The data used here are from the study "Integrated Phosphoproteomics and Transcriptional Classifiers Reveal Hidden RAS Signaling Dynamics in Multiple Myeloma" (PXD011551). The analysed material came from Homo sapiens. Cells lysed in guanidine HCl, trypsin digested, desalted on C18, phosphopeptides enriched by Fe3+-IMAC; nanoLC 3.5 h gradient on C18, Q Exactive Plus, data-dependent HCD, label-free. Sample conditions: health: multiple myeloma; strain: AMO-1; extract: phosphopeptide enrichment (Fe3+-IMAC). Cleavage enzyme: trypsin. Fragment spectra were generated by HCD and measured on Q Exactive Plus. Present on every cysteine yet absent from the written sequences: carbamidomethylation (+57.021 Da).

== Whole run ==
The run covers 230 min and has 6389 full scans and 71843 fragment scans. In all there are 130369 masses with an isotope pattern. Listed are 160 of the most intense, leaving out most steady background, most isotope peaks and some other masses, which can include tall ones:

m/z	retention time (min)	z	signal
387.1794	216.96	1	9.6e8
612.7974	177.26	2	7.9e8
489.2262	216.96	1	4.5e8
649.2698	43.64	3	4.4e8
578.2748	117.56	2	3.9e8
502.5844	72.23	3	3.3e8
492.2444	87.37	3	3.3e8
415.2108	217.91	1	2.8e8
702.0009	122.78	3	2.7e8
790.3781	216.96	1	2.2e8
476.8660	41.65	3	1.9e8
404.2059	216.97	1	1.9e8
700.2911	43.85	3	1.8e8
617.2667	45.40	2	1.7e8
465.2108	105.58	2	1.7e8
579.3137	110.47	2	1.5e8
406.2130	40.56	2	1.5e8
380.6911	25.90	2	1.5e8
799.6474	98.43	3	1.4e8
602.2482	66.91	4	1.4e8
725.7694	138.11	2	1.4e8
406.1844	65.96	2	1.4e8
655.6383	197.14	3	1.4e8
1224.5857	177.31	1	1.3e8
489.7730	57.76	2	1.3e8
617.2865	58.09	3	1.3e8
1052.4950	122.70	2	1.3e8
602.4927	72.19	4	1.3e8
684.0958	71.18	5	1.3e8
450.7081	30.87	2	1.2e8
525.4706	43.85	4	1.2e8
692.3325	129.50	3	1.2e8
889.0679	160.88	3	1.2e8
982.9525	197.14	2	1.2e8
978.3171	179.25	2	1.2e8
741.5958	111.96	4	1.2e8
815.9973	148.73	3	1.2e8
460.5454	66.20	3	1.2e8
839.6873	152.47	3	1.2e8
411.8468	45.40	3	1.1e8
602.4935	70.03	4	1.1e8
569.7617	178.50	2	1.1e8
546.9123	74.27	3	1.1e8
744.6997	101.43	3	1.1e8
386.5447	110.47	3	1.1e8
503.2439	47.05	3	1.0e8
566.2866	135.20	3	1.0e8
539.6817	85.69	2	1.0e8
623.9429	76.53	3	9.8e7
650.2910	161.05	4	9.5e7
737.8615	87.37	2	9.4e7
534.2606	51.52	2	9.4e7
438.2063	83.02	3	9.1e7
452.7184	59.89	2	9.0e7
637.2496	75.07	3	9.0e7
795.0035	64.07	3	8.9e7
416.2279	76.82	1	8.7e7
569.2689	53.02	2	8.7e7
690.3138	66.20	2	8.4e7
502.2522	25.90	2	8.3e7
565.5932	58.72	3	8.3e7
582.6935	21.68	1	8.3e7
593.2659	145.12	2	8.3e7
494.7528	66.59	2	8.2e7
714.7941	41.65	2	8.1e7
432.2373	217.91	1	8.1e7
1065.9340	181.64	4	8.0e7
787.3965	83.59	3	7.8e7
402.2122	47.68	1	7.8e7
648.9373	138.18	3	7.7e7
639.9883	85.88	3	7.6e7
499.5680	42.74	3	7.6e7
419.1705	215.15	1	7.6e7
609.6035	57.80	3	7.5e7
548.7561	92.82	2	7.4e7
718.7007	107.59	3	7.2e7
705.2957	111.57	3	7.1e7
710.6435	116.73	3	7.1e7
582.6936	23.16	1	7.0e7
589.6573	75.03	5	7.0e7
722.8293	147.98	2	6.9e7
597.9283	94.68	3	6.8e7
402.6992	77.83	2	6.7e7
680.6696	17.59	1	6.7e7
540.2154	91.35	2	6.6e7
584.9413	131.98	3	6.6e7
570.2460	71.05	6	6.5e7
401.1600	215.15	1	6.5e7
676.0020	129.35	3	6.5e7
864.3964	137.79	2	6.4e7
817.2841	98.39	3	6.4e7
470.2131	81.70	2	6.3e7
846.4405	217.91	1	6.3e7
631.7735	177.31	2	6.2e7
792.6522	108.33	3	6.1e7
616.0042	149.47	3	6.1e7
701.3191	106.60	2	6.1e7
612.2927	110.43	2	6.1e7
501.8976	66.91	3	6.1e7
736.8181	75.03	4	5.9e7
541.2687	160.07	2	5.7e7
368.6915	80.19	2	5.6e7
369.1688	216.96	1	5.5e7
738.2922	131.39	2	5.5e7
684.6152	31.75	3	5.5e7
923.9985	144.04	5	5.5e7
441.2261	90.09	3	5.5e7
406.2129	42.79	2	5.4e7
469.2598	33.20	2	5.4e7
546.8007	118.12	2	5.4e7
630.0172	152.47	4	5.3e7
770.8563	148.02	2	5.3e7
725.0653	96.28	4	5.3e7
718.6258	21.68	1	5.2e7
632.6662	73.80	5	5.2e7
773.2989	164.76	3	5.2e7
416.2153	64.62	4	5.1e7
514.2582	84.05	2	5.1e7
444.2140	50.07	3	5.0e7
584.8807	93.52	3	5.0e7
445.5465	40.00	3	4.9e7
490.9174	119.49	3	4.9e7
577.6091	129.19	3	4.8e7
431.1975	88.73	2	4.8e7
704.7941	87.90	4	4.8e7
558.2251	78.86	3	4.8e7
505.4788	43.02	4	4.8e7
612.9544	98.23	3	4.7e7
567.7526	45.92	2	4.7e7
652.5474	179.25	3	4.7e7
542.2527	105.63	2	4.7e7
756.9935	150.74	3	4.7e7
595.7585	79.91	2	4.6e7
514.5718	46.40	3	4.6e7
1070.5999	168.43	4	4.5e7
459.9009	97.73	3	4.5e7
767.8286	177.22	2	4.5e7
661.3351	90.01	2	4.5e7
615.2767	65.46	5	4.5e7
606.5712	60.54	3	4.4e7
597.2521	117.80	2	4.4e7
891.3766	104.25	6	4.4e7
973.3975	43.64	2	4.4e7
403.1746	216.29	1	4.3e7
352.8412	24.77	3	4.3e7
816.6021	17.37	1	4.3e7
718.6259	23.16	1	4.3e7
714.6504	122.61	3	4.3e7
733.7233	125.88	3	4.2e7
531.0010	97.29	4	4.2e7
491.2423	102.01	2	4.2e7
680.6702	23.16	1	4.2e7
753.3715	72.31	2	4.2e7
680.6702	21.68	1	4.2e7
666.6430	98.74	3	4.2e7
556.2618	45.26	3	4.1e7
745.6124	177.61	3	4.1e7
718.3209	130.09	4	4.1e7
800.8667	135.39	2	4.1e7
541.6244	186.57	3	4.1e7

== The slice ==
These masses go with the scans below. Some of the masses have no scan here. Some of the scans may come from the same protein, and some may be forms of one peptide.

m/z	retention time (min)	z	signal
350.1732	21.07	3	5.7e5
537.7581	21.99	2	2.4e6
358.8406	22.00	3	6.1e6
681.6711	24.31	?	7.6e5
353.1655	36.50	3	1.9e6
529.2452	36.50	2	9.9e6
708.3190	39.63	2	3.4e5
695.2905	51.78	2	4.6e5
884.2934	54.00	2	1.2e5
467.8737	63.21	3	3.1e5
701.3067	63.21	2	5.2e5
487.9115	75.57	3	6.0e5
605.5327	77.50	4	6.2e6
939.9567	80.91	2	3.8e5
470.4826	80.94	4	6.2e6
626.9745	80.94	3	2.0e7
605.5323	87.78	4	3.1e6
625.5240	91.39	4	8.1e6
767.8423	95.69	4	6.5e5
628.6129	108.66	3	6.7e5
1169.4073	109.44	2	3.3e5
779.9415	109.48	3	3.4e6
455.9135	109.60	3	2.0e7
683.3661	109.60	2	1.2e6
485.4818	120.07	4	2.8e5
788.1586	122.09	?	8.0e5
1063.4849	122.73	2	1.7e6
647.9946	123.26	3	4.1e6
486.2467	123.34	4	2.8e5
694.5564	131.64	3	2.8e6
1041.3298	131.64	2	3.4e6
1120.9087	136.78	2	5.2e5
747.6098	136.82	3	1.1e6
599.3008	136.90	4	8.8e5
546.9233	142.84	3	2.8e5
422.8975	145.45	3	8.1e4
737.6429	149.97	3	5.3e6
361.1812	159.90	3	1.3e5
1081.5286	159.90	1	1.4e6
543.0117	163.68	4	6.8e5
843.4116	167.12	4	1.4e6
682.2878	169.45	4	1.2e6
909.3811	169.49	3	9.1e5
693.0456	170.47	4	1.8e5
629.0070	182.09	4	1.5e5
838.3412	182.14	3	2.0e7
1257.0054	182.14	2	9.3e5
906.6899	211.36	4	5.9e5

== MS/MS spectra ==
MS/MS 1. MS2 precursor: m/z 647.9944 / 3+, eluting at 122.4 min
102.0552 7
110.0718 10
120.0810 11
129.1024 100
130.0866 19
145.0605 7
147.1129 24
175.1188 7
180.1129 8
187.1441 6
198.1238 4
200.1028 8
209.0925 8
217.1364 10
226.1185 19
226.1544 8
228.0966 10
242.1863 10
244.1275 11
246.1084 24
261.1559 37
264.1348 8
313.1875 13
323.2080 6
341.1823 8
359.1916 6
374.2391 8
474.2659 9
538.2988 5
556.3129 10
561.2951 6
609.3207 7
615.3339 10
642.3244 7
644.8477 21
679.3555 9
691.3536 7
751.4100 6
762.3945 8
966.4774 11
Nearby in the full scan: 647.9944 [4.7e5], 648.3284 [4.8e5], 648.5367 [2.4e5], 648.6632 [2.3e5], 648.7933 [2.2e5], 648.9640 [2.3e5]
Peak identities: 147.1129 y1 | 261.1559 y2 | 374.2391 y3 | 762.3945 y7 | 966.4774 y9 | 644.8477 y12++ | 145.0605 b2 | 246.1084 b3 | 359.1916 b4 | 129.1024 y1-H2O | 130.0866 y1-NH3 | 244.1275 y2-NH3 | 679.3555 y13-H3PO4++ | 228.0966 b3-H2O | 341.1823 b4-H2O | 556.3129 b6-H3PO4 | 615.3339 precursor-H3PO4+++ | 642.3244 precursor-NH3+++ | 226.1544 int(PK) | 242.1863 int(LK) | 323.2080 int(PPK) | 120.0810 imm F
Best match: SGTLKS[+79.9663]PPKGFDTTAINK
Confidence: 0.99
Protein: Rho guanine nucleotide exchange factor 7 (ARHGEF7, Q14155)

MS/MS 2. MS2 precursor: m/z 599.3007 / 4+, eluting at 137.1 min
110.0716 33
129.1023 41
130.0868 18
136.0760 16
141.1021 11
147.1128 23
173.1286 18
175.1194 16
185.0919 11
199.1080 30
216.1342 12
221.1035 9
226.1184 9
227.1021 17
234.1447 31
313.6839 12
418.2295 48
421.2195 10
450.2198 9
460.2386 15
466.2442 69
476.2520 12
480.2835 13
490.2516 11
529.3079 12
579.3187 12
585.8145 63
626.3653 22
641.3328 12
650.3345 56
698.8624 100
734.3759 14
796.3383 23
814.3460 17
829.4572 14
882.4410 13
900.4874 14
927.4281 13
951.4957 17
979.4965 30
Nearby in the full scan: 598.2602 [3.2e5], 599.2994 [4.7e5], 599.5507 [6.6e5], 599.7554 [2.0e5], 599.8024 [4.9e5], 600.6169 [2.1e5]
Peak identities: 147.1128 y1 | 234.1447 y2 | 418.2295 y4 | 585.8145 y12++ | 650.3345 y13++ | 698.8624 y14++ | 466.2442 y14+++ | 734.3759 y15++ | 814.3460 b7 | 927.4281 b8 | 129.1023 y1-H2O | 130.0868 y1-NH3 | 216.1342 y2-H2O | 641.3328 y13-H2O++ | 421.2195 b4-H3PO4 | 796.3383 b7-H2O | 829.4572 b8-H3PO4 | 900.4874 b9-H3PO4 | 173.1286 a2 | 185.0919 int(PS) | 199.1080 int(PT) | 226.1184 int(PQ) | 227.1021 int(PE) | 480.2835 int(PPTIA) | 110.0716 imm H
Best match: SLT[+79.9663]HPPTIAPEGSRPQGGLPSSK
Confidence: 0.50
Competing matches: S[+79.9663]LTHPPTIAPEGSRPQGGLPSSK, probability 0.35
Protein: Probable helicase senataxin (SETX, Q7Z333)

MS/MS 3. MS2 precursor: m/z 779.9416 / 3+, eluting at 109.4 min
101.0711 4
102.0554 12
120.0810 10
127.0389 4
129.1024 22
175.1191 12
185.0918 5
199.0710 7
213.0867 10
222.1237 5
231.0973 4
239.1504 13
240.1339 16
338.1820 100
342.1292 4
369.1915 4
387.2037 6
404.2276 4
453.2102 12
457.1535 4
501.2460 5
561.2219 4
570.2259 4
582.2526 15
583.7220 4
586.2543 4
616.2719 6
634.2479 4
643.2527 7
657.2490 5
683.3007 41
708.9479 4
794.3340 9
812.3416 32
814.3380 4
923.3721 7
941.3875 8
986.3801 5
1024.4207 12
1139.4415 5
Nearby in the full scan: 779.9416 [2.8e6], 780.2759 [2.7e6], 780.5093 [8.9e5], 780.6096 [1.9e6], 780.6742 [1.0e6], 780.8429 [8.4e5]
Peak identities: 175.1191 y1 | 338.1820 y2 | 453.2102 y3 | 582.2526 y4 | 683.3007 y5 | 812.3416 y6 | 941.3875 y7 | 404.2276 b3 | 794.3340 y6-H2O | 923.3721 y7-H2O | 1024.4207 y8-H3PO4 | 1139.4415 y9-H3PO4 | 570.2259 y9-H3PO4++ | 239.1504 b2-H2O | 240.1339 b2-NH3 | 120.0810 b2-H2O++ | 387.2037 b3-NH3 | 501.2460 b4-NH3 | 616.2719 b5-NH3 | 101.0711 a1 | 213.0867 int(ET-H2O) | 231.0973 int(ET) | 102.0554 imm E
Best match: QKFNDS[+79.9663]EGDDT[+79.9663]EETEDYR
Confidence: 0.99
Protein: Bcl-2-associated transcription factor 1 (BCLAF1, Q9NYF8)

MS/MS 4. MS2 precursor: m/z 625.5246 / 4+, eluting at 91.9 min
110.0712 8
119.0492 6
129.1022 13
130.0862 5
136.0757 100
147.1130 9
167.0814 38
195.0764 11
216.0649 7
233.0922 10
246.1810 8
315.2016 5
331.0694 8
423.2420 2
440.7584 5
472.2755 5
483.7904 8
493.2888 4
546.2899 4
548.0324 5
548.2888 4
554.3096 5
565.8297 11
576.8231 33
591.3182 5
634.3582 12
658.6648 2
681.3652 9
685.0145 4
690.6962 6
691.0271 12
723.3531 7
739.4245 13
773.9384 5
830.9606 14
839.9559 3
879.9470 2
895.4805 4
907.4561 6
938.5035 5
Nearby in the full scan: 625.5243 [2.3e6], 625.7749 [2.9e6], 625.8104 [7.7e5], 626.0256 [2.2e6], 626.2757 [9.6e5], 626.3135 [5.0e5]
Peak identities: 147.1130 y1 | 315.2016 y3 | 546.2899 y9++ | 331.0694 b2 | 129.1022 y1-H2O | 130.0862 y1-NH3 | 440.7584 y8-H3PO4++ | 565.8297 y10-H3PO4++ | 634.3582 y11-H3PO4++ | 739.4245 y13-H3PO4++ | 879.9470 y15-H3PO4++ | 233.0922 b2-H3PO4 | 110.0712 imm H | 136.0757 imm Y
Best match: YS[+79.9663]PSQNS[+79.9663]PIHHIPSRRS[+79.9663]PAK
Confidence: 0.65
Competing matches: YS[+79.9663]PSQNS[+79.9663]PIHHIPS[+79.9663]RRSPAK, probability 0.20
Protein: Bcl-2-associated transcription factor 1 (BCLAF1, Q9NYF8)

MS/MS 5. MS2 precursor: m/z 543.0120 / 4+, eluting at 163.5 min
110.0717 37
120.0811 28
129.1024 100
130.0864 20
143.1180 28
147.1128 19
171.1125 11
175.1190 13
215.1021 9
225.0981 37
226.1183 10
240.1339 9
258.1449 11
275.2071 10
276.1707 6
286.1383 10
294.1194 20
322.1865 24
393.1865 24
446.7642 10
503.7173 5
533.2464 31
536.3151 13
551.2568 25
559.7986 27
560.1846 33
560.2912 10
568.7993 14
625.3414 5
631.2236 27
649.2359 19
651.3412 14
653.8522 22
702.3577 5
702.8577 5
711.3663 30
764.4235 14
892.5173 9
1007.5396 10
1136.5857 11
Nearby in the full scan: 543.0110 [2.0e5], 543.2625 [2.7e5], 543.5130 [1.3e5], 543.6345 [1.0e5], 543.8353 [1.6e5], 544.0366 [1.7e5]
Peak identities: 147.1128 y1 | 275.2071 y2 | 536.3151 y4 | 651.3412 y5 | 764.4235 y6 | 892.5173 y7 | 446.7642 y7++ | 1007.5396 y8 | 1136.5857 y9 | 568.7993 y9++ | 625.3414 y10++ | 653.8522 y11++ | 711.3663 y12++ | 560.2912 y15+++ | 225.0981 b2 | 649.2359 b6 | 129.1024 y1-H2O | 130.0864 y1-NH3 | 559.7986 y9-H2O++ | 702.3577 y12-H2O++ | 702.8577 y12-NH3++ | 294.1194 b3-H3PO4 | 393.1865 b4-H3PO4 | 560.1846 b5-H2O | 551.2568 b6-H3PO4 | 631.2236 b6-H2O | 143.1180 int(AV-CO) | 171.1125 int(AV) | 215.1021 int(VD) | 240.1339 int(VSA-H2O) | 258.1449 int(VSA) | 276.1707 int(FK) | 286.1383 int(AVD) | 110.0717 imm H | 120.0811 imm F
Best match: SHS[+79.9663]VSAVDGLEDKLDNFKK
Confidence: 0.98
Protein: Treslin (TICRR, Q7Z2Z1)

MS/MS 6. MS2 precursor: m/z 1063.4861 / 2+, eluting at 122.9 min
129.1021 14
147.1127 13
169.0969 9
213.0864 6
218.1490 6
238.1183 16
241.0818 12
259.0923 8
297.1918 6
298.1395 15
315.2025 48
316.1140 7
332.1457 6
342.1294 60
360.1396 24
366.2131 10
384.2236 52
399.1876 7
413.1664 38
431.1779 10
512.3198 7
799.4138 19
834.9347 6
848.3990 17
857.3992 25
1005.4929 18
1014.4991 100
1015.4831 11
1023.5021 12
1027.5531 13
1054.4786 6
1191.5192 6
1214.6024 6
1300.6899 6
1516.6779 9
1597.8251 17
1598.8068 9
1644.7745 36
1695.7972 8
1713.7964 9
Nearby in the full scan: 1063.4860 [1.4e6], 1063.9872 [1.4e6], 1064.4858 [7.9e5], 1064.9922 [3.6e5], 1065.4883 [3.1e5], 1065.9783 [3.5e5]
Peak identities: 1005.4929 y10 | 169.0969 b2 | 384.2236 b4 | 1191.5192 b11 | 238.1183 b3-H2O | 366.2131 b4-H2O | 1054.4786 precursor-NH3++
Best match: PASKT[+79.9663]GYSFTATSTTSQGPR selected as M+1
Confidence: 0.25
Competing matches: [-17.0265]-QEEDFLLPETTVMKS[+79.9663]APK, probability 0.10; [-17.0265]-QEEDFLLPETTVMKS[+79.9663]PAK, probability 0.05

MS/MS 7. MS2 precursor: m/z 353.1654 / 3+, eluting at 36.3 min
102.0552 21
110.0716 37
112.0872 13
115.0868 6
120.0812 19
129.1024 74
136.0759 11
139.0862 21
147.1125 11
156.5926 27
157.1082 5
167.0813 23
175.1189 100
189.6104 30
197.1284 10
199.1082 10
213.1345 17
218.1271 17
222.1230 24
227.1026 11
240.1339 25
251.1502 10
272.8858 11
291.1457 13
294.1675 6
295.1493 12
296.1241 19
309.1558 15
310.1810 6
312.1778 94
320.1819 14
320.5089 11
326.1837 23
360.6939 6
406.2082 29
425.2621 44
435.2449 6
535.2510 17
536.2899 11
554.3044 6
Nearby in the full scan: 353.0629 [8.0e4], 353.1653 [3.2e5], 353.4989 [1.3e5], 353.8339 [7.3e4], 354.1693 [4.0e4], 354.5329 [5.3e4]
Peak identities: 175.1189 y1 | 312.1778 y2 | 156.5926 y2++ | 425.2621 y3 | 213.1345 y3++ | 554.3044 y4 | 326.1837 y5++ | 240.1339 b2 | 157.1082 y1-H2O | 294.1675 y2-H2O | 295.1493 y2-NH3 | 536.2899 y4-H2O | 360.6939 y6-H3PO4++ | 222.1230 b2-H2O | 309.1558 b3-H3PO4 | 406.2082 b4-H3PO4 | 535.2510 b5-H3PO4 | 320.5089 precursor-H3PO4+++ | 199.1082 int(PE-CO) | 227.1026 int(PE) | 251.1502 int(IH) | 102.0552 imm E | 110.0716 imm H | 112.0872 imm R-NH3
Best match: [-17.0265]-QKS[+79.9663]PEIHR
Confidence: 0.99
Protein: Bcl-2-associated transcription factor 1 (BCLAF1, Q9NYF8)

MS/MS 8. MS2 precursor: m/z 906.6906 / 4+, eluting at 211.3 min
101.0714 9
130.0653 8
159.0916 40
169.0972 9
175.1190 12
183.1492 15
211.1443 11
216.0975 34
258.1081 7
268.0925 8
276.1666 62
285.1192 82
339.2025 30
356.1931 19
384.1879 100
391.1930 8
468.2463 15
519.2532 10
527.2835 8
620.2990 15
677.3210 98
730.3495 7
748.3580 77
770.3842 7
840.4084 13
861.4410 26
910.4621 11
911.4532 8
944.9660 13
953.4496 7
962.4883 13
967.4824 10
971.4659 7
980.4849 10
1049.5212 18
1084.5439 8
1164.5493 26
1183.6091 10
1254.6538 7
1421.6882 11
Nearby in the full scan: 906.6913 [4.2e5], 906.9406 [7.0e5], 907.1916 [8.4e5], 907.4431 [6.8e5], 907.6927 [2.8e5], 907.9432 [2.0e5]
Peak identities: 175.1190 y1 | 276.1666 y2 | 391.1930 y3 | 519.2532 y4 | 620.2990 y5 | 677.3210 y6 | 748.3580 y7 | 861.4410 y8 | 962.4883 y9 | 1049.5212 y10 | 1164.5493 y11 | 1421.6882 y14 | 944.9660 y18++ | 980.4849 y19++ | 216.0975 b2 | 730.3495 y7-H2O | 285.1192 b3-H3PO4 | 384.1879 b4-H3PO4 | 910.4621 b10-H3PO4 | 967.4824 b11-H3PO4 | 169.0972 int(PA) | 183.1492 int(PL-CO) | 211.1443 int(PL) | 258.1081 int(QE) | 339.2025 int(PLQ) | 468.2463 int(PLQE) | 527.2835 int(PASTGL) | 101.0714 imm Q | 159.0916 imm W
Best match: SQS[+79.9663]VPASTGLGWGSGLVAPLQEGSIDSTLAGTQDTR
Confidence: 0.60
Competing matches: SQSVPAS[+79.9663]TGLGWGSGLVAPLQEGSIDSTLAGTQDTR, probability 0.15; SQSVPASTGLGWGS[+79.9663]GLVAPLQEGSIDSTLAGTQDTR, probability 0.10; SQSVPAST[+79.9663]GLGWGSGLVAPLQEGSIDSTLAGTQDTR, probability 0.10
Protein: Neurobeachin-like protein 2 (NBEAL2, Q6ZNJ1)

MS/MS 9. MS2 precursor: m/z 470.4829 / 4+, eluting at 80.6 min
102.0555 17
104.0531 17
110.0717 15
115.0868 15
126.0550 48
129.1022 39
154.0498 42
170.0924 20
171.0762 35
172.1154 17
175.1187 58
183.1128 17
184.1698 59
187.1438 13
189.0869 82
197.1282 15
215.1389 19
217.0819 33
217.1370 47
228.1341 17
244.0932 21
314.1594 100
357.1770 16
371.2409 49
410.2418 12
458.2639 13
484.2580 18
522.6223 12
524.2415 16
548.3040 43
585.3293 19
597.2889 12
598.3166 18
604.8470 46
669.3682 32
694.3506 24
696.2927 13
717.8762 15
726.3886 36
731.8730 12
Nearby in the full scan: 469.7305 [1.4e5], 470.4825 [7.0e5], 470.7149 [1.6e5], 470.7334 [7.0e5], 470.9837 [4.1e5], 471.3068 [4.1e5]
Peak identities: 175.1187 y1 | 371.2409 y3 | 597.2889 y9++ | 217.0819 b2 | 484.2580 y8-H3PO4++ | 524.2415 y8-H2O++ | 548.3040 y9-H3PO4++ | 604.8470 y10-H3PO4++ | 669.3682 y11-H3PO4++ | 726.3886 y12-H3PO4++ | 189.0869 a2 | 357.1770 int(ELN) | 102.0555 imm E
Best match: SELNEIKENQRS[+79.9663]PVR
Confidence: 0.99
Protein: Peptidyl-prolyl cis-trans isomerase G (PPIG, Q13427)

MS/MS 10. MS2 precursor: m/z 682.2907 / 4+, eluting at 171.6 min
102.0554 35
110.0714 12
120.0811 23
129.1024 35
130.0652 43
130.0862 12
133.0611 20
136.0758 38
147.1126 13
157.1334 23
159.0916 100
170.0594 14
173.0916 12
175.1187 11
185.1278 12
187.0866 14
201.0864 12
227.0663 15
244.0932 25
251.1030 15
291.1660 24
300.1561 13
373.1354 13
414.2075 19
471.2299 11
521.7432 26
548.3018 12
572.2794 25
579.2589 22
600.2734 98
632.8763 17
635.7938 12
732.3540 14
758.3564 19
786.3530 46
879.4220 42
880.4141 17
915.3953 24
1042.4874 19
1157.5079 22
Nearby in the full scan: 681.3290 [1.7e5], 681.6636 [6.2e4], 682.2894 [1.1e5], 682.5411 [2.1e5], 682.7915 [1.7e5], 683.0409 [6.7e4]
Peak identities: 147.1126 y1 | 291.1660 y3 | 548.3018 y5 | 414.2075 b4 | 471.2299 b5 | 600.2734 b6 | 786.3530 b7 | 915.3953 b8 | 129.1024 y1-H2O | 130.0862 y1-NH3 | 732.3540 y7-H3PO4 | 879.4220 y8-H3PO4 | 1042.4874 y9-H3PO4 | 521.7432 y9-H3PO4++ | 1157.5079 y10-H3PO4 | 579.2589 y10-H3PO4++ | 635.7938 y11-H3PO4++ | 572.2794 a6 | 758.3564 a7 | 157.1334 int(AL-CO) | 173.0916 int(AE-CO) | 185.1278 int(AL) | 201.0864 int(AE) | 244.0932 int(DQ) | 300.1561 int(ALD) | 373.1354 int(EDQ) | 102.0554 imm E | 120.0811 imm F | 136.0758 imm Y | 159.0916 imm W
Best match: GRAEGEWEDQEALDYFS[+79.9663]DKESGK
Confidence: 0.98
Protein: Bcl-2-associated transcription factor 1 (BCLAF1, Q9NYF8)

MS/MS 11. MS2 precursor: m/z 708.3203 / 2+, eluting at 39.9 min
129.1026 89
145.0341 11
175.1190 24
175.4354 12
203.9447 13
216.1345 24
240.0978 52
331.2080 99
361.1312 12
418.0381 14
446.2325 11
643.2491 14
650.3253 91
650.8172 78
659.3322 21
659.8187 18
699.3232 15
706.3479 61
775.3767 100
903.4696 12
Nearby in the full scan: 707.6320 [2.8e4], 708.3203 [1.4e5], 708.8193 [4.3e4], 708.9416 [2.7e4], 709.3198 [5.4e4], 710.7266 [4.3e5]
Peak identities: none
Best match: no confident match

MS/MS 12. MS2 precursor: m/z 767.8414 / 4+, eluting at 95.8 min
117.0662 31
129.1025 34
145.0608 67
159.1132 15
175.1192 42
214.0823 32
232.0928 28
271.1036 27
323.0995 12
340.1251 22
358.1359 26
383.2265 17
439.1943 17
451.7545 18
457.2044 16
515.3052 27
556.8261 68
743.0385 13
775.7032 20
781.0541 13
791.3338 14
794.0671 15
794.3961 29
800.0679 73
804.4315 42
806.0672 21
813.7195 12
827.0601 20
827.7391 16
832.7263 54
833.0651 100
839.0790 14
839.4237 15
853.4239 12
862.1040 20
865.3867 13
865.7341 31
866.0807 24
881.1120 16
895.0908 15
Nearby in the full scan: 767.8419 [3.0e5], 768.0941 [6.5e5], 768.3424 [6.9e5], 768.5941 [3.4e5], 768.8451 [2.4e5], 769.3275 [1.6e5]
Peak identities: 175.1192 y1 | 515.3052 y4 | 383.2265 y6++ | 451.7545 y7++ | 556.8261 y9++ | 853.4239 y14++ | 865.3867 y22+++ | 145.0608 b2 | 232.0928 b3 | 804.4315 y14-H3PO4++ | 214.0823 b3-H2O | 271.1036 b4-H2O | 358.1359 b5-H2O | 457.2044 b6-H2O | 117.0662 a2
Best match: SGSGSVGNGSSRYS[+79.9663]PSQNS[+79.9663]PIHHIPSRR
Confidence: 0.45
Competing matches: SGSGSVGNGSSRYS[+79.9663]PS[+79.9663]QNSPIHHIPSRR, probability 0.10; SGSGSVGNGSS[+79.9663]RYSPSQNS[+79.9663]PIHHIPSRR, probability 0.10; SGSGSVGNGS[+79.9663]SRYSPSQNS[+79.9663]PIHHIPSRR, probability 0.10
Protein: Bcl-2-associated transcription factor 1 (BCLAF1, Q9NYF8), if the peptide is right

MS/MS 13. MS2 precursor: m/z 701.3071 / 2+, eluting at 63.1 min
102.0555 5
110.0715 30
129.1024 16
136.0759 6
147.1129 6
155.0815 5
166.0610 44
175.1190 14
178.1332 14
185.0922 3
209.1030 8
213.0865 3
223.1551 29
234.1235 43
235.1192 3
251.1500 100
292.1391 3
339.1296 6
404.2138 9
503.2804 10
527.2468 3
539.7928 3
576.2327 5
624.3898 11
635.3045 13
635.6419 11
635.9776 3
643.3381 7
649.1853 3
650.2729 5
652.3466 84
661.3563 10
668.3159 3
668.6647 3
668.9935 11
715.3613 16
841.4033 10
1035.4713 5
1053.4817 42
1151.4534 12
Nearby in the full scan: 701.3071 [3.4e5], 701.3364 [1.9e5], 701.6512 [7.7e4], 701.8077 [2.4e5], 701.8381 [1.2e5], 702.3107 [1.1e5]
Peak identities: 147.1129 y1 | 404.2138 y4 | 503.2804 y5 | 715.3613 y7 | 1151.4534 y11 | 576.2327 y11++ | 251.1500 b2 | 129.1024 y1-H2O | 841.4033 y9-H3PO4 | 1053.4817 y11-H3PO4 | 527.2468 y11-H3PO4++ | 223.1551 a2 | 185.0922 int(PD-CO) | 213.0865 int(PD) | 235.1192 int(HP) | 649.1853 int(PDGS[+79.9663]PD) | 102.0555 imm E | 110.0715 imm H
Best match: LHPDGS[+79.9663]PDVAGEK
Confidence: 0.99
Protein: Treslin (TICRR, Q7Z2Z1)

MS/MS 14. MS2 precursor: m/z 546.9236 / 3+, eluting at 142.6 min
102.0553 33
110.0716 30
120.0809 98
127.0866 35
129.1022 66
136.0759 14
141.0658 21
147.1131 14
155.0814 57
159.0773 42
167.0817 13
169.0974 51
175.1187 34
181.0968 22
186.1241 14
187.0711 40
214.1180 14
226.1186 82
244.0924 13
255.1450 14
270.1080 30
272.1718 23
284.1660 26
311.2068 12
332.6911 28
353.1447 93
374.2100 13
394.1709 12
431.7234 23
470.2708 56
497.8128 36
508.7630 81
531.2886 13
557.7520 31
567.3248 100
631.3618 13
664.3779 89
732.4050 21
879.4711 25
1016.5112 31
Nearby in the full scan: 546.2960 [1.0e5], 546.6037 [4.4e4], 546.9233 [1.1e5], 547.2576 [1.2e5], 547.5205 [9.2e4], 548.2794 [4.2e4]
Peak identities: 175.1187 y1 | 272.1718 y2 | 470.2708 y4 | 567.3248 y5 | 284.1660 y5++ | 664.3779 y6 | 332.6911 y6++ | 557.7520 y10++ | 187.0711 b2 | 244.0924 b3 | 255.1450 y2-NH3 | 374.2100 y7-H3PO4++ | 431.7234 y8-H3PO4++ | 1016.5112 y10-H3PO4 | 508.7630 y10-H3PO4++ | 394.1709 b5-H2O | 159.0773 a2 | 127.0866 int(GP-CO) | 155.0814 int(GP) | 169.0974 int(PA) | 226.1186 int(GPA) | 270.1080 int(PGD) | 102.0553 imm E
Best match: GEGPAIPGDT[+79.9663]PPPTPR
Confidence: 0.99
Protein: Liprin-alpha-3 (PPFIA3, O75145)

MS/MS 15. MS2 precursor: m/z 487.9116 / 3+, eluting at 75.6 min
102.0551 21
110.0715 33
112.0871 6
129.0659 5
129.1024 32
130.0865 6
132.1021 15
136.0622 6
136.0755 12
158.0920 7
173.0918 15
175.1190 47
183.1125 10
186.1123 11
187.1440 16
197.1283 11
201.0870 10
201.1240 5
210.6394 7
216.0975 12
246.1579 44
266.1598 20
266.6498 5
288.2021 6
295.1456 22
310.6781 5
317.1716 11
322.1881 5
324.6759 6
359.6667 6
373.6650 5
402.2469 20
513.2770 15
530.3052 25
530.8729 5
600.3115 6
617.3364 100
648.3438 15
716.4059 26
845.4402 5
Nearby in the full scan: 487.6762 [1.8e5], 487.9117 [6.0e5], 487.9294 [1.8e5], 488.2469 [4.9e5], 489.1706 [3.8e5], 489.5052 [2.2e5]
Peak identities: 175.1190 y1 | 288.2021 y2 | 402.2469 y3 | 530.3052 y4 | 617.3364 y5 | 716.4059 y6 | 845.4402 y7 | 266.1598 b2 | 373.6650 b6++ | 158.0920 y1-NH3 | 513.2770 y4-NH3 | 600.3115 y5-NH3 | 648.3438 b6-H3PO4 | 324.6759 b6-H3PO4++ | 173.0918 int(AE-CO) | 201.0870 int(AE) | 216.0975 int(SQ) | 102.0551 imm E | 110.0715 imm H | 112.0871 imm R-NH3
Best match: HKS[+79.9663]IAEVSQNLR
Confidence: 0.99
Protein: Treslin (TICRR, Q7Z2Z1)

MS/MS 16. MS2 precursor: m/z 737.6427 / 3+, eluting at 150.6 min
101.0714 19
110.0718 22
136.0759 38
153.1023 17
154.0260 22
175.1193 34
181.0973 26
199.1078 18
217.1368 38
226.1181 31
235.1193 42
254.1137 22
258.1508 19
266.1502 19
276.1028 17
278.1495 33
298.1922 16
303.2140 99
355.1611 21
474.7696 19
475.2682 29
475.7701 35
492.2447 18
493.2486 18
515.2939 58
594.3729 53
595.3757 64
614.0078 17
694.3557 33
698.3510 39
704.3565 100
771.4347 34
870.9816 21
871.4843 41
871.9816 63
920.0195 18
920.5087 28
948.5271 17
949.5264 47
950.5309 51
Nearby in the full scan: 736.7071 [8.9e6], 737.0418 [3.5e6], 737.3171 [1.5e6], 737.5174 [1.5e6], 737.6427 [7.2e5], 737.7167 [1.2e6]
Peak identities: 175.1193 y1 | 303.2140 y2 | 771.4347 y6 | 101.0714 imm Q | 136.0759 imm Y
Best match: S[+79.9663]AYQEYDSDSDVPEELKR
Confidence: 0.20
Competing matches: SAYQEYDSDS[+79.9663]DVPEELKR, probability 0.15; SAYQEYDS[+79.9663]DSDVPEELKR, probability 0.10; SAYQEY[+79.9663]DSDSDVPEELKR, probability 0.05
Protein: Syndetin (VPS50, Q96JG6), if the peptide is right

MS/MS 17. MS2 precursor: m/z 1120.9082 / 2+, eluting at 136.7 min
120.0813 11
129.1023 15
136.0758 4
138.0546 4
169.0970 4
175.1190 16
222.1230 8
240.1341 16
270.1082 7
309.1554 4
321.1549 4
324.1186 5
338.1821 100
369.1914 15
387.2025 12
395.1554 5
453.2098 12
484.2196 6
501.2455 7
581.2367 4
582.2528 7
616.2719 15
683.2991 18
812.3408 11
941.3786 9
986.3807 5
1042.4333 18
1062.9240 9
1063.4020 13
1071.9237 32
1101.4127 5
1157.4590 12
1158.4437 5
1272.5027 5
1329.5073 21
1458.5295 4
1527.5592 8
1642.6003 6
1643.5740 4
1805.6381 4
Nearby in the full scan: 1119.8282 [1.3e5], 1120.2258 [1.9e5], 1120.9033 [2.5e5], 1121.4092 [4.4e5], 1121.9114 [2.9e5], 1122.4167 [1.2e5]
Against scan 3, this peptide measures about 97.00 Da lighter. Shared peaks include scan 3's y1, y2, y3, y4, y5, y6 and y7.
Peak identities: 175.1190 y1 | 338.1821 y2 | 453.2098 y3 | 582.2528 y4 | 683.2991 y5 | 812.3408 y6 | 941.3786 y7 | 1042.4333 y8 | 1157.4590 y9 | 1329.5073 y11 | 240.1341 b2 | 387.2025 b3 | 501.2455 b4 | 616.2719 b5 | 321.1549 y2-NH3 | 1527.5592 y13-H3PO4 | 1642.6003 y14-H3PO4 | 222.1230 b2-H2O | 369.1914 b3-H2O | 484.2196 b4-NH3 | 986.3807 b9-H3PO4 | 1101.4127 b10-H3PO4 | 1071.9237 precursor-H3PO4++ | 120.0813 imm F | 136.0758 imm Y
Best match: [-17.0265]-QKFNDS[+79.9663]EGDDTEETEDYR
Confidence: 0.99
Protein: Bcl-2-associated transcription factor 1 (BCLAF1, Q9NYF8)

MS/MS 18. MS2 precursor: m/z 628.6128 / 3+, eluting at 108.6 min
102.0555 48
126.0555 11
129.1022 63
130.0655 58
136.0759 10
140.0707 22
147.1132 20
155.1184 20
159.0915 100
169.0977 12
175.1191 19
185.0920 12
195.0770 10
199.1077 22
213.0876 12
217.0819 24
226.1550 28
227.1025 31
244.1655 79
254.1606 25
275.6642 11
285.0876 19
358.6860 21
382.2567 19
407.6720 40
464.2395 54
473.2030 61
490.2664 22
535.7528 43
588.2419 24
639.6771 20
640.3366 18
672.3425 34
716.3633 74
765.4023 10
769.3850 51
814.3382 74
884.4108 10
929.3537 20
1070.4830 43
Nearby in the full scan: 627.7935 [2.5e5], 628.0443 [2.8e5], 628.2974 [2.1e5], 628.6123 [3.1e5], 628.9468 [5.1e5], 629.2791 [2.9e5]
Peak identities: 147.1132 y1 | 244.1655 y2 | 588.2419 y4 | 814.3382 y6 | 407.6720 y6++ | 929.3537 y7 | 254.1606 b2 | 382.2567 b3 | 640.3366 b5 | 769.3850 b6 | 1070.4830 b8 | 535.7528 b8++ | 129.1022 y1-H2O | 226.1550 y2-H2O | 490.2664 y4-H3PO4 | 716.3633 y6-H3PO4 | 358.6860 y6-H3PO4++ | 185.0920 int(DP-CO) | 199.1077 int(PE-CO) | 213.0876 int(DP) | 227.1025 int(PE) | 102.0555 imm E | 136.0759 imm Y | 159.0915 imm W
Best match: RPKEEEWDPEYT[+79.9663]PK
Confidence: 0.99
Protein: Bcl-2-associated transcription factor 1 (BCLAF1, Q9NYF8)

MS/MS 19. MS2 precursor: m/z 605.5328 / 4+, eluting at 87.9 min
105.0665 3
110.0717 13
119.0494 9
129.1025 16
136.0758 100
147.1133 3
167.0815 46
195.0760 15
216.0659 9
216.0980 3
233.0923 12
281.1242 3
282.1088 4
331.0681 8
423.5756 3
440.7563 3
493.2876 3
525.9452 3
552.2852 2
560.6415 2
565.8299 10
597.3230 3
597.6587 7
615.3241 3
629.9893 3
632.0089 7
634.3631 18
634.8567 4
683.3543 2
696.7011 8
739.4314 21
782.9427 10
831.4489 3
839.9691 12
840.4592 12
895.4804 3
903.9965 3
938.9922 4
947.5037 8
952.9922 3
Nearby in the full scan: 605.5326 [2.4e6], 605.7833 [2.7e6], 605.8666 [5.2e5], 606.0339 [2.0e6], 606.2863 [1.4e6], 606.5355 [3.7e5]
Peak identities: 147.1133 y1 | 683.3543 y11++ | 525.9452 y13+++ | 952.9922 y16++ | 331.0681 b2 | 129.1025 y1-H2O | 440.7563 y8-H3PO4++ | 565.8299 y10-H3PO4++ | 634.3631 y11-H3PO4++ | 739.4314 y13-H3PO4++ | 782.9427 y14-H3PO4++ | 839.9691 y15-H3PO4++ | 903.9965 y16-H3PO4++ | 947.5037 y17-H3PO4++ | 233.0923 b2-H3PO4 | 216.0980 int(SQ) | 110.0717 imm H | 136.0758 imm Y
Best match: YS[+79.9663]PSQNSPIHHIPSRRS[+79.9663]PAK
Confidence: 0.75
Competing matches: YS[+79.9663]PSQNSPIHHIPS[+79.9663]RRSPAK, probability 0.15
Protein: Bcl-2-associated transcription factor 1 (BCLAF1, Q9NYF8)

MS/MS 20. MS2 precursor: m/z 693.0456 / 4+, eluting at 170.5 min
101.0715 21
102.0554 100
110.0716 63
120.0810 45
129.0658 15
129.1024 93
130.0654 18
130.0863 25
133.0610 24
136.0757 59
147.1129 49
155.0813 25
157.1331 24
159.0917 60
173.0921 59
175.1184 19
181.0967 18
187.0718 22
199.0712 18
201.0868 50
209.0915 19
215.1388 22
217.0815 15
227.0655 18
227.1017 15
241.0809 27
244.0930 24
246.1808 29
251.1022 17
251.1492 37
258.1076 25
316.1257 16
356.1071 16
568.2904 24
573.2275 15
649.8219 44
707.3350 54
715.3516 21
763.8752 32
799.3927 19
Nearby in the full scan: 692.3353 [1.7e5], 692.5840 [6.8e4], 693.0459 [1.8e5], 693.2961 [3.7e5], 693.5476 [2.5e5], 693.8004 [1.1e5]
Peak identities: 147.1129 y1 | 201.0868 b2 | 258.1076 b3 | 573.2275 b5 | 129.1024 y1-H2O | 130.0863 y1-NH3 | 568.2904 y10-H3PO4++ | 649.8219 y11-H3PO4++ | 707.3350 y12-H3PO4++ | 763.8752 y13-H3PO4++ | 799.3927 y14-H3PO4++ | 173.0921 a2 | 187.0718 int(EG) | 199.0712 int(ES-H2O) | 217.0815 int(ES) | 244.0930 int(DQ) | 101.0715 imm Q | 102.0554 imm E | 120.0810 imm F | 136.0757 imm Y | 159.0917 imm W
Best match: AEGEWEDQEALDYFS[+79.9663]DKESGKQK
Confidence: 0.55
Competing matches: AEGEWEDQEALDYFSDKES[+79.9663]GKQK, probability 0.35
Protein: Bcl-2-associated transcription factor 1 (BCLAF1, Q9NYF8)

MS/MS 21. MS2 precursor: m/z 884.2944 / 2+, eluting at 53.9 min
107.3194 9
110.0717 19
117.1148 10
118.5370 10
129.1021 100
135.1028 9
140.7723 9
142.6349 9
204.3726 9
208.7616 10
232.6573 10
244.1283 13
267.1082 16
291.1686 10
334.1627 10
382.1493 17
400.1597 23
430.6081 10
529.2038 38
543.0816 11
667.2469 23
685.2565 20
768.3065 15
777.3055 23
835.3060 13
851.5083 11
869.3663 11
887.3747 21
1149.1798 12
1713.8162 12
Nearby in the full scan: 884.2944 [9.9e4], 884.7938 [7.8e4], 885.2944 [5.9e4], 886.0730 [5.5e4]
Peak identities: 291.1686 y3 | 400.1597 b3 | 529.2038 b4 | 887.3747 y9-H3PO4 | 382.1493 b3-H2O | 685.2565 b6-H3PO4 | 835.3060 precursor-H3PO4++ | 110.0717 imm H
Best match: FDHESS[+79.9663]PGT[+79.9663]DEDKSG
Confidence: 0.65
Competing matches: FDHESS[+79.9663]PGTDEDKS[+79.9663]G, probability 0.15; FDHES[+79.9663]SPGT[+79.9663]DEDKSG, probability 0.05
Protein: Peptidyl-prolyl cis-trans isomerase G (PPIG, Q13427)

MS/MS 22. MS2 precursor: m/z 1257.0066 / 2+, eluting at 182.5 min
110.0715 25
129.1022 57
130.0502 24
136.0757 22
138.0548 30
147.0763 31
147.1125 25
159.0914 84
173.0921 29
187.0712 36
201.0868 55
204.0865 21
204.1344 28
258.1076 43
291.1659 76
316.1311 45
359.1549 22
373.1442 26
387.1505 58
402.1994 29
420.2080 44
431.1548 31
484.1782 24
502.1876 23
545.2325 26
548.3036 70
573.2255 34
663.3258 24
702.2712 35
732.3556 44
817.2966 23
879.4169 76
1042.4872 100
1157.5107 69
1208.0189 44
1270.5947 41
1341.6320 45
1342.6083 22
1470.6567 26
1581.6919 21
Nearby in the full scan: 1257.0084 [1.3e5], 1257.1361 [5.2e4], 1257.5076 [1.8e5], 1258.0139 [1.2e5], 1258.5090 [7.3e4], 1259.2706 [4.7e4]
Against scan 10, the neutral mass is about 213.14 Da lighter. The peaks in common include scan 10's y1, y3 and y5. Moved by the same mass: that scan's b7 to 573.2255 (b5 here), b8 to 702.2712 (b6 here).
Peak identities: 147.1125 y1 | 204.1344 y2 | 291.1659 y3 | 420.2080 y4 | 548.3036 y5 | 663.3258 y6 | 201.0868 b2 | 258.1076 b3 | 387.1505 b4 | 573.2255 b5 | 702.2712 b6 | 817.2966 b7 | 129.1022 y1-H2O | 402.1994 y4-H2O | 732.3556 y7-H3PO4 | 879.4169 y8-H3PO4 | 1042.4872 y9-H3PO4 | 1157.5107 y10-H3PO4 | 1270.5947 y11-H3PO4 | 1341.6320 y12-H3PO4 | 173.0921 a2 | 359.1549 a4 | 545.2325 a5 | 1208.0189 precursor-H3PO4++ | 187.0712 int(EG) | 316.1311 int(EW) | 431.1548 int(WED) | 136.0757 imm Y | 159.0914 imm W
Best match: AEGEWEDQEALDYFS[+79.9663]DKESGK
Confidence: 0.99
Protein: Bcl-2-associated transcription factor 1 (BCLAF1, Q9NYF8)

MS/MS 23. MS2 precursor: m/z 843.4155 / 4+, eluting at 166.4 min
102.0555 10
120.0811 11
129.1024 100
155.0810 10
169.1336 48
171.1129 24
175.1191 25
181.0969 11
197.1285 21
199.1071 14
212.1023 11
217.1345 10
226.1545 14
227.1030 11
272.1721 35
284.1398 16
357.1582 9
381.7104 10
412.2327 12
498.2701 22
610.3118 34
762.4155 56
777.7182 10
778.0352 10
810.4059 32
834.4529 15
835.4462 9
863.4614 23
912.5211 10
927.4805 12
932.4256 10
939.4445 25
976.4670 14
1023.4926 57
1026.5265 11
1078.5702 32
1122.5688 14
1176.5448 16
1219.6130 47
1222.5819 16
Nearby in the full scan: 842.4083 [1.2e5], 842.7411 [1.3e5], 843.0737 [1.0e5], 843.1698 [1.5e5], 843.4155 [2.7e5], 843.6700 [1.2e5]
Peak identities: none
Best match: no confident match

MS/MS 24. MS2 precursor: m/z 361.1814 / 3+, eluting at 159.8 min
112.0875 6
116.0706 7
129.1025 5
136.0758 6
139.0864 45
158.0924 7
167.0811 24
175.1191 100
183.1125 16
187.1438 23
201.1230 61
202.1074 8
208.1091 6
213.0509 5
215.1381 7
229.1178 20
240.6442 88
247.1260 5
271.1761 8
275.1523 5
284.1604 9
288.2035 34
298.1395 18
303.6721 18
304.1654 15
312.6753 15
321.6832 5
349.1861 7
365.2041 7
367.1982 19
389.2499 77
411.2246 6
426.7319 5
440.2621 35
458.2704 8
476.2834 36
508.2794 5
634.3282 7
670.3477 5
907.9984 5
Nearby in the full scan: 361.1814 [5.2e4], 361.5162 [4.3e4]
Peak identities: 175.1191 y1 | 288.2035 y2 | 389.2499 y3 | 476.2834 y4 | 229.1178 b2 | 158.0924 y1-NH3 | 271.1761 y2-NH3 | 458.2704 y4-H2O | 321.6832 y6-H3PO4++ | 411.2246 b4-H3PO4 | 508.2794 b5-H3PO4 | 201.1230 a2 | 187.1438 int(TL-CO) | 215.1381 int(TL) | 112.0875 imm R-NH3
Best match: IDIS[+79.9663]PSTLR
Confidence: 0.99
Protein: Bcl-2-associated transcription factor 1 (BCLAF1, Q9NYF8)

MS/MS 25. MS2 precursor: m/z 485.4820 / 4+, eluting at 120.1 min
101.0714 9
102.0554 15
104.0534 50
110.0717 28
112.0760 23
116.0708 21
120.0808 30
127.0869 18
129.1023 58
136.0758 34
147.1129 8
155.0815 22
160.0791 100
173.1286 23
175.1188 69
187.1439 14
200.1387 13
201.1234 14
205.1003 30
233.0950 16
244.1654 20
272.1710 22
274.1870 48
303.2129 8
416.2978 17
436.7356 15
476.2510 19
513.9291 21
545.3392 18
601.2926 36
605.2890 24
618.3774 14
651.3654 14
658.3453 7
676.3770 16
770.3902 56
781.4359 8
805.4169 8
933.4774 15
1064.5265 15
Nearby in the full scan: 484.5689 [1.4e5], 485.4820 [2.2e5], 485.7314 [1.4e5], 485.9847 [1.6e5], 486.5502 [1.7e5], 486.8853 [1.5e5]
Peak identities: 175.1188 y1 | 303.2129 y2 | 416.2978 y3 | 545.3392 y4 | 676.3770 y5 | 805.4169 y6 | 933.4774 y7 | 1064.5265 y8 | 601.2926 y9++ | 233.0950 b2 | 200.1387 y3-NH3++ | 205.1003 a2 | 101.0714 imm Q | 102.0554 imm E | 104.0534 imm M | 110.0717 imm H
Best match: MTPS[+79.9663]KIHMQEMELKR
Confidence: 0.85
Competing matches: MT[+79.9663]PSKIHMQEMELKR, probability 0.10
Protein: RalBP1-associated Eps domain-containing protein 1 (REPS1, Q96D71)

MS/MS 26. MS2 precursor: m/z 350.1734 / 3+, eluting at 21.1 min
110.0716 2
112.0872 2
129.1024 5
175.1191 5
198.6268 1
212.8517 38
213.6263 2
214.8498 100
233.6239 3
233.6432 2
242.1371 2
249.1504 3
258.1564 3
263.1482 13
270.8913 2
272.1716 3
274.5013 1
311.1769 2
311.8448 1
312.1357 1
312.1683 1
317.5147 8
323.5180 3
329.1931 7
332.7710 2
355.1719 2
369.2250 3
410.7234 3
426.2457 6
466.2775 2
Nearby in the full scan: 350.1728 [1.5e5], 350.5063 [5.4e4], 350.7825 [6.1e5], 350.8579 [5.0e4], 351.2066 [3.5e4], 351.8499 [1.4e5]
Peak identities: 175.1191 y1 | 329.1931 y3 | 426.2457 y4 | 213.6263 y4++ | 312.1357 b4++ | 312.1683 y3-NH3 | 263.1482 b4-H3PO4++ | 258.1564 a2 | 317.5147 precursor-H3PO4+++ | 112.0872 imm R-NH3
Best match: ERRT[+79.9663]PPGR
Confidence: 0.90
Protein: Peptidyl-prolyl cis-trans isomerase G (PPIG, Q13427)

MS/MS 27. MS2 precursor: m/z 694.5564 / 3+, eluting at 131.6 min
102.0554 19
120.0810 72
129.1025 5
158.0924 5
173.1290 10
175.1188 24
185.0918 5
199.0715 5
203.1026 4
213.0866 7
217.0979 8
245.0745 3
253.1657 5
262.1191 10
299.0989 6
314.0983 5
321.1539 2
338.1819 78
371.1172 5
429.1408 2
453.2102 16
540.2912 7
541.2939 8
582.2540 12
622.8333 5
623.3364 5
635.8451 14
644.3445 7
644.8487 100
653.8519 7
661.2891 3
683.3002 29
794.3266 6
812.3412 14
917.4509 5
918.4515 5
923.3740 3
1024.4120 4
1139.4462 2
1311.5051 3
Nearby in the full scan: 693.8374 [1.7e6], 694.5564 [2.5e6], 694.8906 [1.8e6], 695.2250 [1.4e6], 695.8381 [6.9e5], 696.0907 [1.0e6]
Compared with scan 3, this peptide measures about 256.16 Da lighter. Shared peaks include scan 3's y1, y2, y3, y4, y5 and y6.
Peak identities: 175.1188 y1 | 338.1819 y2 | 453.2102 y3 | 582.2540 y4 | 683.3002 y5 | 812.3412 y6 | 262.1191 b2 | 158.0924 y1-NH3 | 321.1539 y2-NH3 | 794.3266 y6-H2O | 923.3740 y7-H2O | 1024.4120 y8-H3PO4 | 1139.4462 y9-H3PO4 | 1311.5051 y11-H3PO4 | 102.0554 imm E | 120.0810 imm F
Best match: FNDS[+79.9663]EGDDT[+79.9663]EETEDYR
Confidence: 0.99
Protein: Bcl-2-associated transcription factor 1 (BCLAF1, Q9NYF8)

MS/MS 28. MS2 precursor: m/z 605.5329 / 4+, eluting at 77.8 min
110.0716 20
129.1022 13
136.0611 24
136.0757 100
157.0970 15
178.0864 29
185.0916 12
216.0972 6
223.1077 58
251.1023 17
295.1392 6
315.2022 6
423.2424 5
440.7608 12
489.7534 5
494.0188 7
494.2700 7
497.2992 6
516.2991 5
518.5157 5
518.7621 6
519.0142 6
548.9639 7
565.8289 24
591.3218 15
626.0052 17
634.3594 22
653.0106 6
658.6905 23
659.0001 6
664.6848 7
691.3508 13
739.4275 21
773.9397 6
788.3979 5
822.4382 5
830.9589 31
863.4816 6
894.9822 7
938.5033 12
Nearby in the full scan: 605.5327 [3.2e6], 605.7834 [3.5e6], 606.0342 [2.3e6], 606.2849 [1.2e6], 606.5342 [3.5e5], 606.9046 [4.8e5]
Peak identities: 315.2022 y3 | 489.7534 y8++ | 251.1023 b2 | 129.1022 y1-H2O | 440.7608 y8-H3PO4++ | 497.2992 y9-H3PO4++ | 565.8289 y10-H3PO4++ | 634.3594 y11-H3PO4++ | 739.4275 y13-H3PO4++ | 223.1077 a2 | 157.0970 int(SP-CO) | 185.0916 int(SP) | 216.0972 int(SQ) | 110.0716 imm H | 136.0757 imm Y
Best match: YSPSQNS[+79.9663]PIHHIPSRRS[+79.9663]PAK
Confidence: 0.55
Competing matches: YSPSQNS[+79.9663]PIHHIPS[+79.9663]RRSPAK, probability 0.15; YSPS[+79.9663]QNSPIHHIPSRRS[+79.9663]PAK, probability 0.10
Protein: Bcl-2-associated transcription factor 1 (BCLAF1, Q9NYF8)

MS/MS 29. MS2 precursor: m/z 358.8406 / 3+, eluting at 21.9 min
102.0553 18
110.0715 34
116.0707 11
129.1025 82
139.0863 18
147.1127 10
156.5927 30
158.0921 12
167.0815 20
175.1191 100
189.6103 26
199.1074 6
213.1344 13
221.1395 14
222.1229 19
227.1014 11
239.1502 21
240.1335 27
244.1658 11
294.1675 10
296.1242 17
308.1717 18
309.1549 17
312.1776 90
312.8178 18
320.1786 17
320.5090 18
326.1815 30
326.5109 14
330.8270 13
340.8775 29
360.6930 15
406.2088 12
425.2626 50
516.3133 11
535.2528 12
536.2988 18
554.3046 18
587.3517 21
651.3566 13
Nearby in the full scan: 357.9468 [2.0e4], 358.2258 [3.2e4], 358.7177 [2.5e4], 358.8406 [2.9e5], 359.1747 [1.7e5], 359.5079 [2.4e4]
Relative to scan 7, the neutral mass is about 17.03 Da heavier. Shared peaks include that scan's y1, y2, y2++, y3, y3++, y4 and y5++.
Peak identities: 175.1191 y1 | 312.1776 y2 | 156.5927 y2++ | 425.2626 y3 | 213.1344 y3++ | 554.3046 y4 | 651.3566 y5 | 326.1815 y5++ | 158.0921 y1-NH3 | 294.1675 y2-H2O | 536.2988 y4-H2O | 360.6930 y6-H3PO4++ | 239.1502 b2-H2O | 240.1335 b2-NH3 | 199.1074 int(PE-CO) | 227.1014 int(PE) | 102.0553 imm E | 110.0715 imm H
Best match: QKS[+79.9663]PEIHR
Confidence: 0.99
Protein: Bcl-2-associated transcription factor 1 (BCLAF1, Q9NYF8)

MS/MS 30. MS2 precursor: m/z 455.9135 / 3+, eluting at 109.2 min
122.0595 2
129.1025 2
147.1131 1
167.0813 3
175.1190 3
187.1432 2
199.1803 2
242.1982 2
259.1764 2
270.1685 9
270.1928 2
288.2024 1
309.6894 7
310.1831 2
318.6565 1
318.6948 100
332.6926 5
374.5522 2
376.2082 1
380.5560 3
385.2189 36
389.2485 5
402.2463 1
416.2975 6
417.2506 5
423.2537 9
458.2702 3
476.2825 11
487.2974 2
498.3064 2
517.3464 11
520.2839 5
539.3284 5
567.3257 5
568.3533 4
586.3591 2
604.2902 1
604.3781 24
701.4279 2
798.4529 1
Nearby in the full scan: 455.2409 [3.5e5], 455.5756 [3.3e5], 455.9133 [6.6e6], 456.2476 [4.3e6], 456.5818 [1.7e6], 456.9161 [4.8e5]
Peak identities: 147.1131 y1 | 416.2975 y3 | 517.3464 y4 | 259.1764 y4++ | 604.3781 y5 | 701.4279 y6 | 270.1928 b2 | 385.2189 b3 | 498.3064 b4 | 129.1025 y1-H2O | 567.3257 b5-H3PO4 | 332.6926 b6-H3PO4++ | 376.2082 b7-H3PO4++ | 242.1982 a2 | 423.2537 precursor-H3PO4+++ | 458.2702 int(STLR)
Best match: RIDIS[+79.9663]PSTLRK
Confidence: 0.99
Protein: Bcl-2-associated transcription factor 1 (BCLAF1, Q9NYF8)

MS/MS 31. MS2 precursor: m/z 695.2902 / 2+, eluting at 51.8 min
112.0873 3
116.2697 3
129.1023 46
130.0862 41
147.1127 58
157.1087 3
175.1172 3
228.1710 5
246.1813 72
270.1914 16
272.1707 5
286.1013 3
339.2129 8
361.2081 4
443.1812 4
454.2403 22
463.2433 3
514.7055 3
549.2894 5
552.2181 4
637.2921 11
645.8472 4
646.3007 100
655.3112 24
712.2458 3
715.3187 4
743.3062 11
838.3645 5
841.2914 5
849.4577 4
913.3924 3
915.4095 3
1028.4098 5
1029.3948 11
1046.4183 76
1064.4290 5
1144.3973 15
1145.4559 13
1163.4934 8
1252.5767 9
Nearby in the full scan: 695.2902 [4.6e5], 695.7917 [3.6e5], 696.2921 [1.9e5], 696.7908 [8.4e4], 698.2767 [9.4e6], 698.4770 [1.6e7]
Peak identities: 147.1127 y1 | 246.1813 y2 | 361.2081 y3 | 549.2894 y5 | 838.3645 y7 | 270.1914 b2 | 552.2181 b4 | 712.2458 b5 | 841.2914 b6 | 1144.3973 b9 | 129.1023 y1-H2O | 130.0862 y1-NH3 | 228.1710 y2-H2O | 339.2129 b3-H3PO4 | 454.2403 b4-H3PO4 | 1046.4183 b9-H3PO4 | 646.3007 precursor-H3PO4++ | 112.0873 imm R-NH3
Best match: RLS[+79.9663]DCESTDVK
Confidence: 0.99
Protein: Probable helicase senataxin (SETX, Q7Z333)

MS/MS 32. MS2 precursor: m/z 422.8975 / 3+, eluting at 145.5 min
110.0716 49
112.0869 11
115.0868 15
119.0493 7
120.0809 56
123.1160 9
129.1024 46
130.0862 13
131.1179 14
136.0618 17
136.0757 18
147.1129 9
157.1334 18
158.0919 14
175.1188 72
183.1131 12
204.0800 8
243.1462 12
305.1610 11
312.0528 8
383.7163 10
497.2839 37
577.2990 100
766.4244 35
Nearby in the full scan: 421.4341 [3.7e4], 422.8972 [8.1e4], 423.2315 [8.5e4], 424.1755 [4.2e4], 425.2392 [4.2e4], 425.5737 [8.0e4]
Peak identities: 175.1188 y1 | 766.4244 y6 | 383.7163 y6++ | 497.2839 y8++ | 577.2990 y9++ | 158.0919 y1-NH3 | 305.1610 y2-NH3 | 112.0869 imm R-NH3 | 120.0809 imm F
Best match: ICARPFTVFR
Confidence: 0.85
Protein: Pre-mRNA-splicing factor RBM22 (RBM22, Q9NW64)

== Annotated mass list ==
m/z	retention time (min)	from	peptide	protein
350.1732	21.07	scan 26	ERRT[+79.9663]PPGR	PPIG
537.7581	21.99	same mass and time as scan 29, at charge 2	QKS[+79.9663]PEIHR	BCLAF1
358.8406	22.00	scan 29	QKS[+79.9663]PEIHR	BCLAF1
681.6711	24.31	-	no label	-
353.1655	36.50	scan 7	[-17.0265]-QKS[+79.9663]PEIHR	BCLAF1
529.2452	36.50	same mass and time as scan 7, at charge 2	[-17.0265]-QKS[+79.9663]PEIHR	BCLAF1
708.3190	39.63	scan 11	no label	-
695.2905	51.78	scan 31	RLS[+79.9663]DCESTDVK	SETX
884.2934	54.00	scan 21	FDHESS[+79.9663]PGT[+79.9663]DEDKSG (site uncertain)	PPIG
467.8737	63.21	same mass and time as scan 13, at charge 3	LHPDGS[+79.9663]PDVAGEK	TICRR
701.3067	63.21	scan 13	LHPDGS[+79.9663]PDVAGEK	TICRR
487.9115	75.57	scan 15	HKS[+79.9663]IAEVSQNLR	TICRR
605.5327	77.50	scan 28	YSPSQNS[+79.9663]PIHHIPSRRS[+79.9663]PAK (site uncertain)	BCLAF1
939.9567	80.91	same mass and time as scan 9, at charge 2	SELNEIKENQRS[+79.9663]PVR	PPIG
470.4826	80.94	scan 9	SELNEIKENQRS[+79.9663]PVR	PPIG
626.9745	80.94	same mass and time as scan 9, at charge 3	SELNEIKENQRS[+79.9663]PVR	PPIG
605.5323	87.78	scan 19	YS[+79.9663]PSQNSPIHHIPSRRS[+79.9663]PAK (site uncertain)	BCLAF1
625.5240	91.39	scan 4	YS[+79.9663]PSQNS[+79.9663]PIHHIPSRRS[+79.9663]PAK (site uncertain)	BCLAF1
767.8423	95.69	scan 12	SGSGSVGNGSSRYS[+79.9663]PSQNS[+79.9663]PIHHIPSRR (only a guess)	BCLAF1, if the peptide is right
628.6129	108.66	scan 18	RPKEEEWDPEYT[+79.9663]PK	BCLAF1
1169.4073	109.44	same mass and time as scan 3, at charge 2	QKFNDS[+79.9663]EGDDT[+79.9663]EETEDYR	BCLAF1
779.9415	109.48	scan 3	QKFNDS[+79.9663]EGDDT[+79.9663]EETEDYR	BCLAF1
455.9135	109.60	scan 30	RIDIS[+79.9663]PSTLRK	BCLAF1
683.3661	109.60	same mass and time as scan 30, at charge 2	RIDIS[+79.9663]PSTLRK	BCLAF1
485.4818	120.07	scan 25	MTPS[+79.9663]KIHMQEMELKR (site uncertain)	REPS1
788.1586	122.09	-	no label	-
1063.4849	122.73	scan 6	PASKT[+79.9663]GYSFTATSTTSQGPR selected as M+1 (only a guess)	-
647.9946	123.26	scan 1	SGTLKS[+79.9663]PPKGFDTTAINK	ARHGEF7
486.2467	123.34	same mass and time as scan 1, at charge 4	SGTLKS[+79.9663]PPKGFDTTAINK	ARHGEF7
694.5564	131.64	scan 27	FNDS[+79.9663]EGDDT[+79.9663]EETEDYR	BCLAF1
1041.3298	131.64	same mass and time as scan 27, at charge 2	FNDS[+79.9663]EGDDT[+79.9663]EETEDYR	BCLAF1
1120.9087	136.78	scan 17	[-17.0265]-QKFNDS[+79.9663]EGDDTEETEDYR	BCLAF1
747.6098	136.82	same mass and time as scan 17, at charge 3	[-17.0265]-QKFNDS[+79.9663]EGDDTEETEDYR	BCLAF1
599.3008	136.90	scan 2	SLT[+79.9663]HPPTIAPEGSRPQGGLPSSK (site uncertain)	SETX
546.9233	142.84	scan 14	GEGPAIPGDT[+79.9663]PPPTPR	PPFIA3
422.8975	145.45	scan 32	ICARPFTVFR	RBM22
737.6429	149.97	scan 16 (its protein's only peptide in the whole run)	S[+79.9663]AYQEYDSDSDVPEELKR (only a guess)	VPS50, if the peptide is right (rests on one peptide)
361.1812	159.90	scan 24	IDIS[+79.9663]PSTLR	BCLAF1
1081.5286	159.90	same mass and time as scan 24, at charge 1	IDIS[+79.9663]PSTLR	BCLAF1
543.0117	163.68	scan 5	SHS[+79.9663]VSAVDGLEDKLDNFKK	TICRR
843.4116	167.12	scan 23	no label	-
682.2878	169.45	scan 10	GRAEGEWEDQEALDYFS[+79.9663]DKESGK	BCLAF1
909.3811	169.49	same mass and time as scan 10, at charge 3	GRAEGEWEDQEALDYFS[+79.9663]DKESGK	BCLAF1
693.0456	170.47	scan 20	AEGEWEDQEALDYFS[+79.9663]DKESGKQK (site uncertain)	BCLAF1
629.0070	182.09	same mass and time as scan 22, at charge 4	AEGEWEDQEALDYFS[+79.9663]DKESGK	BCLAF1
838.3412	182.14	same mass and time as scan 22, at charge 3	AEGEWEDQEALDYFS[+79.9663]DKESGK	BCLAF1
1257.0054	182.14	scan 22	AEGEWEDQEALDYFS[+79.9663]DKESGK	BCLAF1
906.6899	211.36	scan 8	SQS[+79.9663]VPASTGLGWGSGLVAPLQEGSIDSTLAGTQDTR (site uncertain)	NBEAL2

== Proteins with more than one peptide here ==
- Scans 2 and 31: 2 peptides of Probable helicase senataxin (SETX, Q7Z333). These scans cover residues 1364-1374 and 2472-2494 of its 2677 residues.
- Scans 3, 4, 7, 10, 17, 18, 19, 20, 22, 24, 27, 28, 29 and 30: 10 peptides of Bcl-2-associated transcription factor 1 (BCLAF1, Q9NYF8). These scans cover residues 284-303, 369-409, 646-664 and 829-842 of its 920 residues. Scan 12 may belong here too.
- Scans 5, 13 and 15: 3 peptides of Treslin (TICRR, Q7Z2Z1). These scans cover residues 594-606, 863-874 and 936-954 of its 1910 residues.
- Scans 9, 21 and 26: 3 peptides of Peptidyl-prolyl cis-trans isomerase G (PPIG, Q13427). These scans cover residues 386-400, 608-615 and 740-754 of its 754 residues.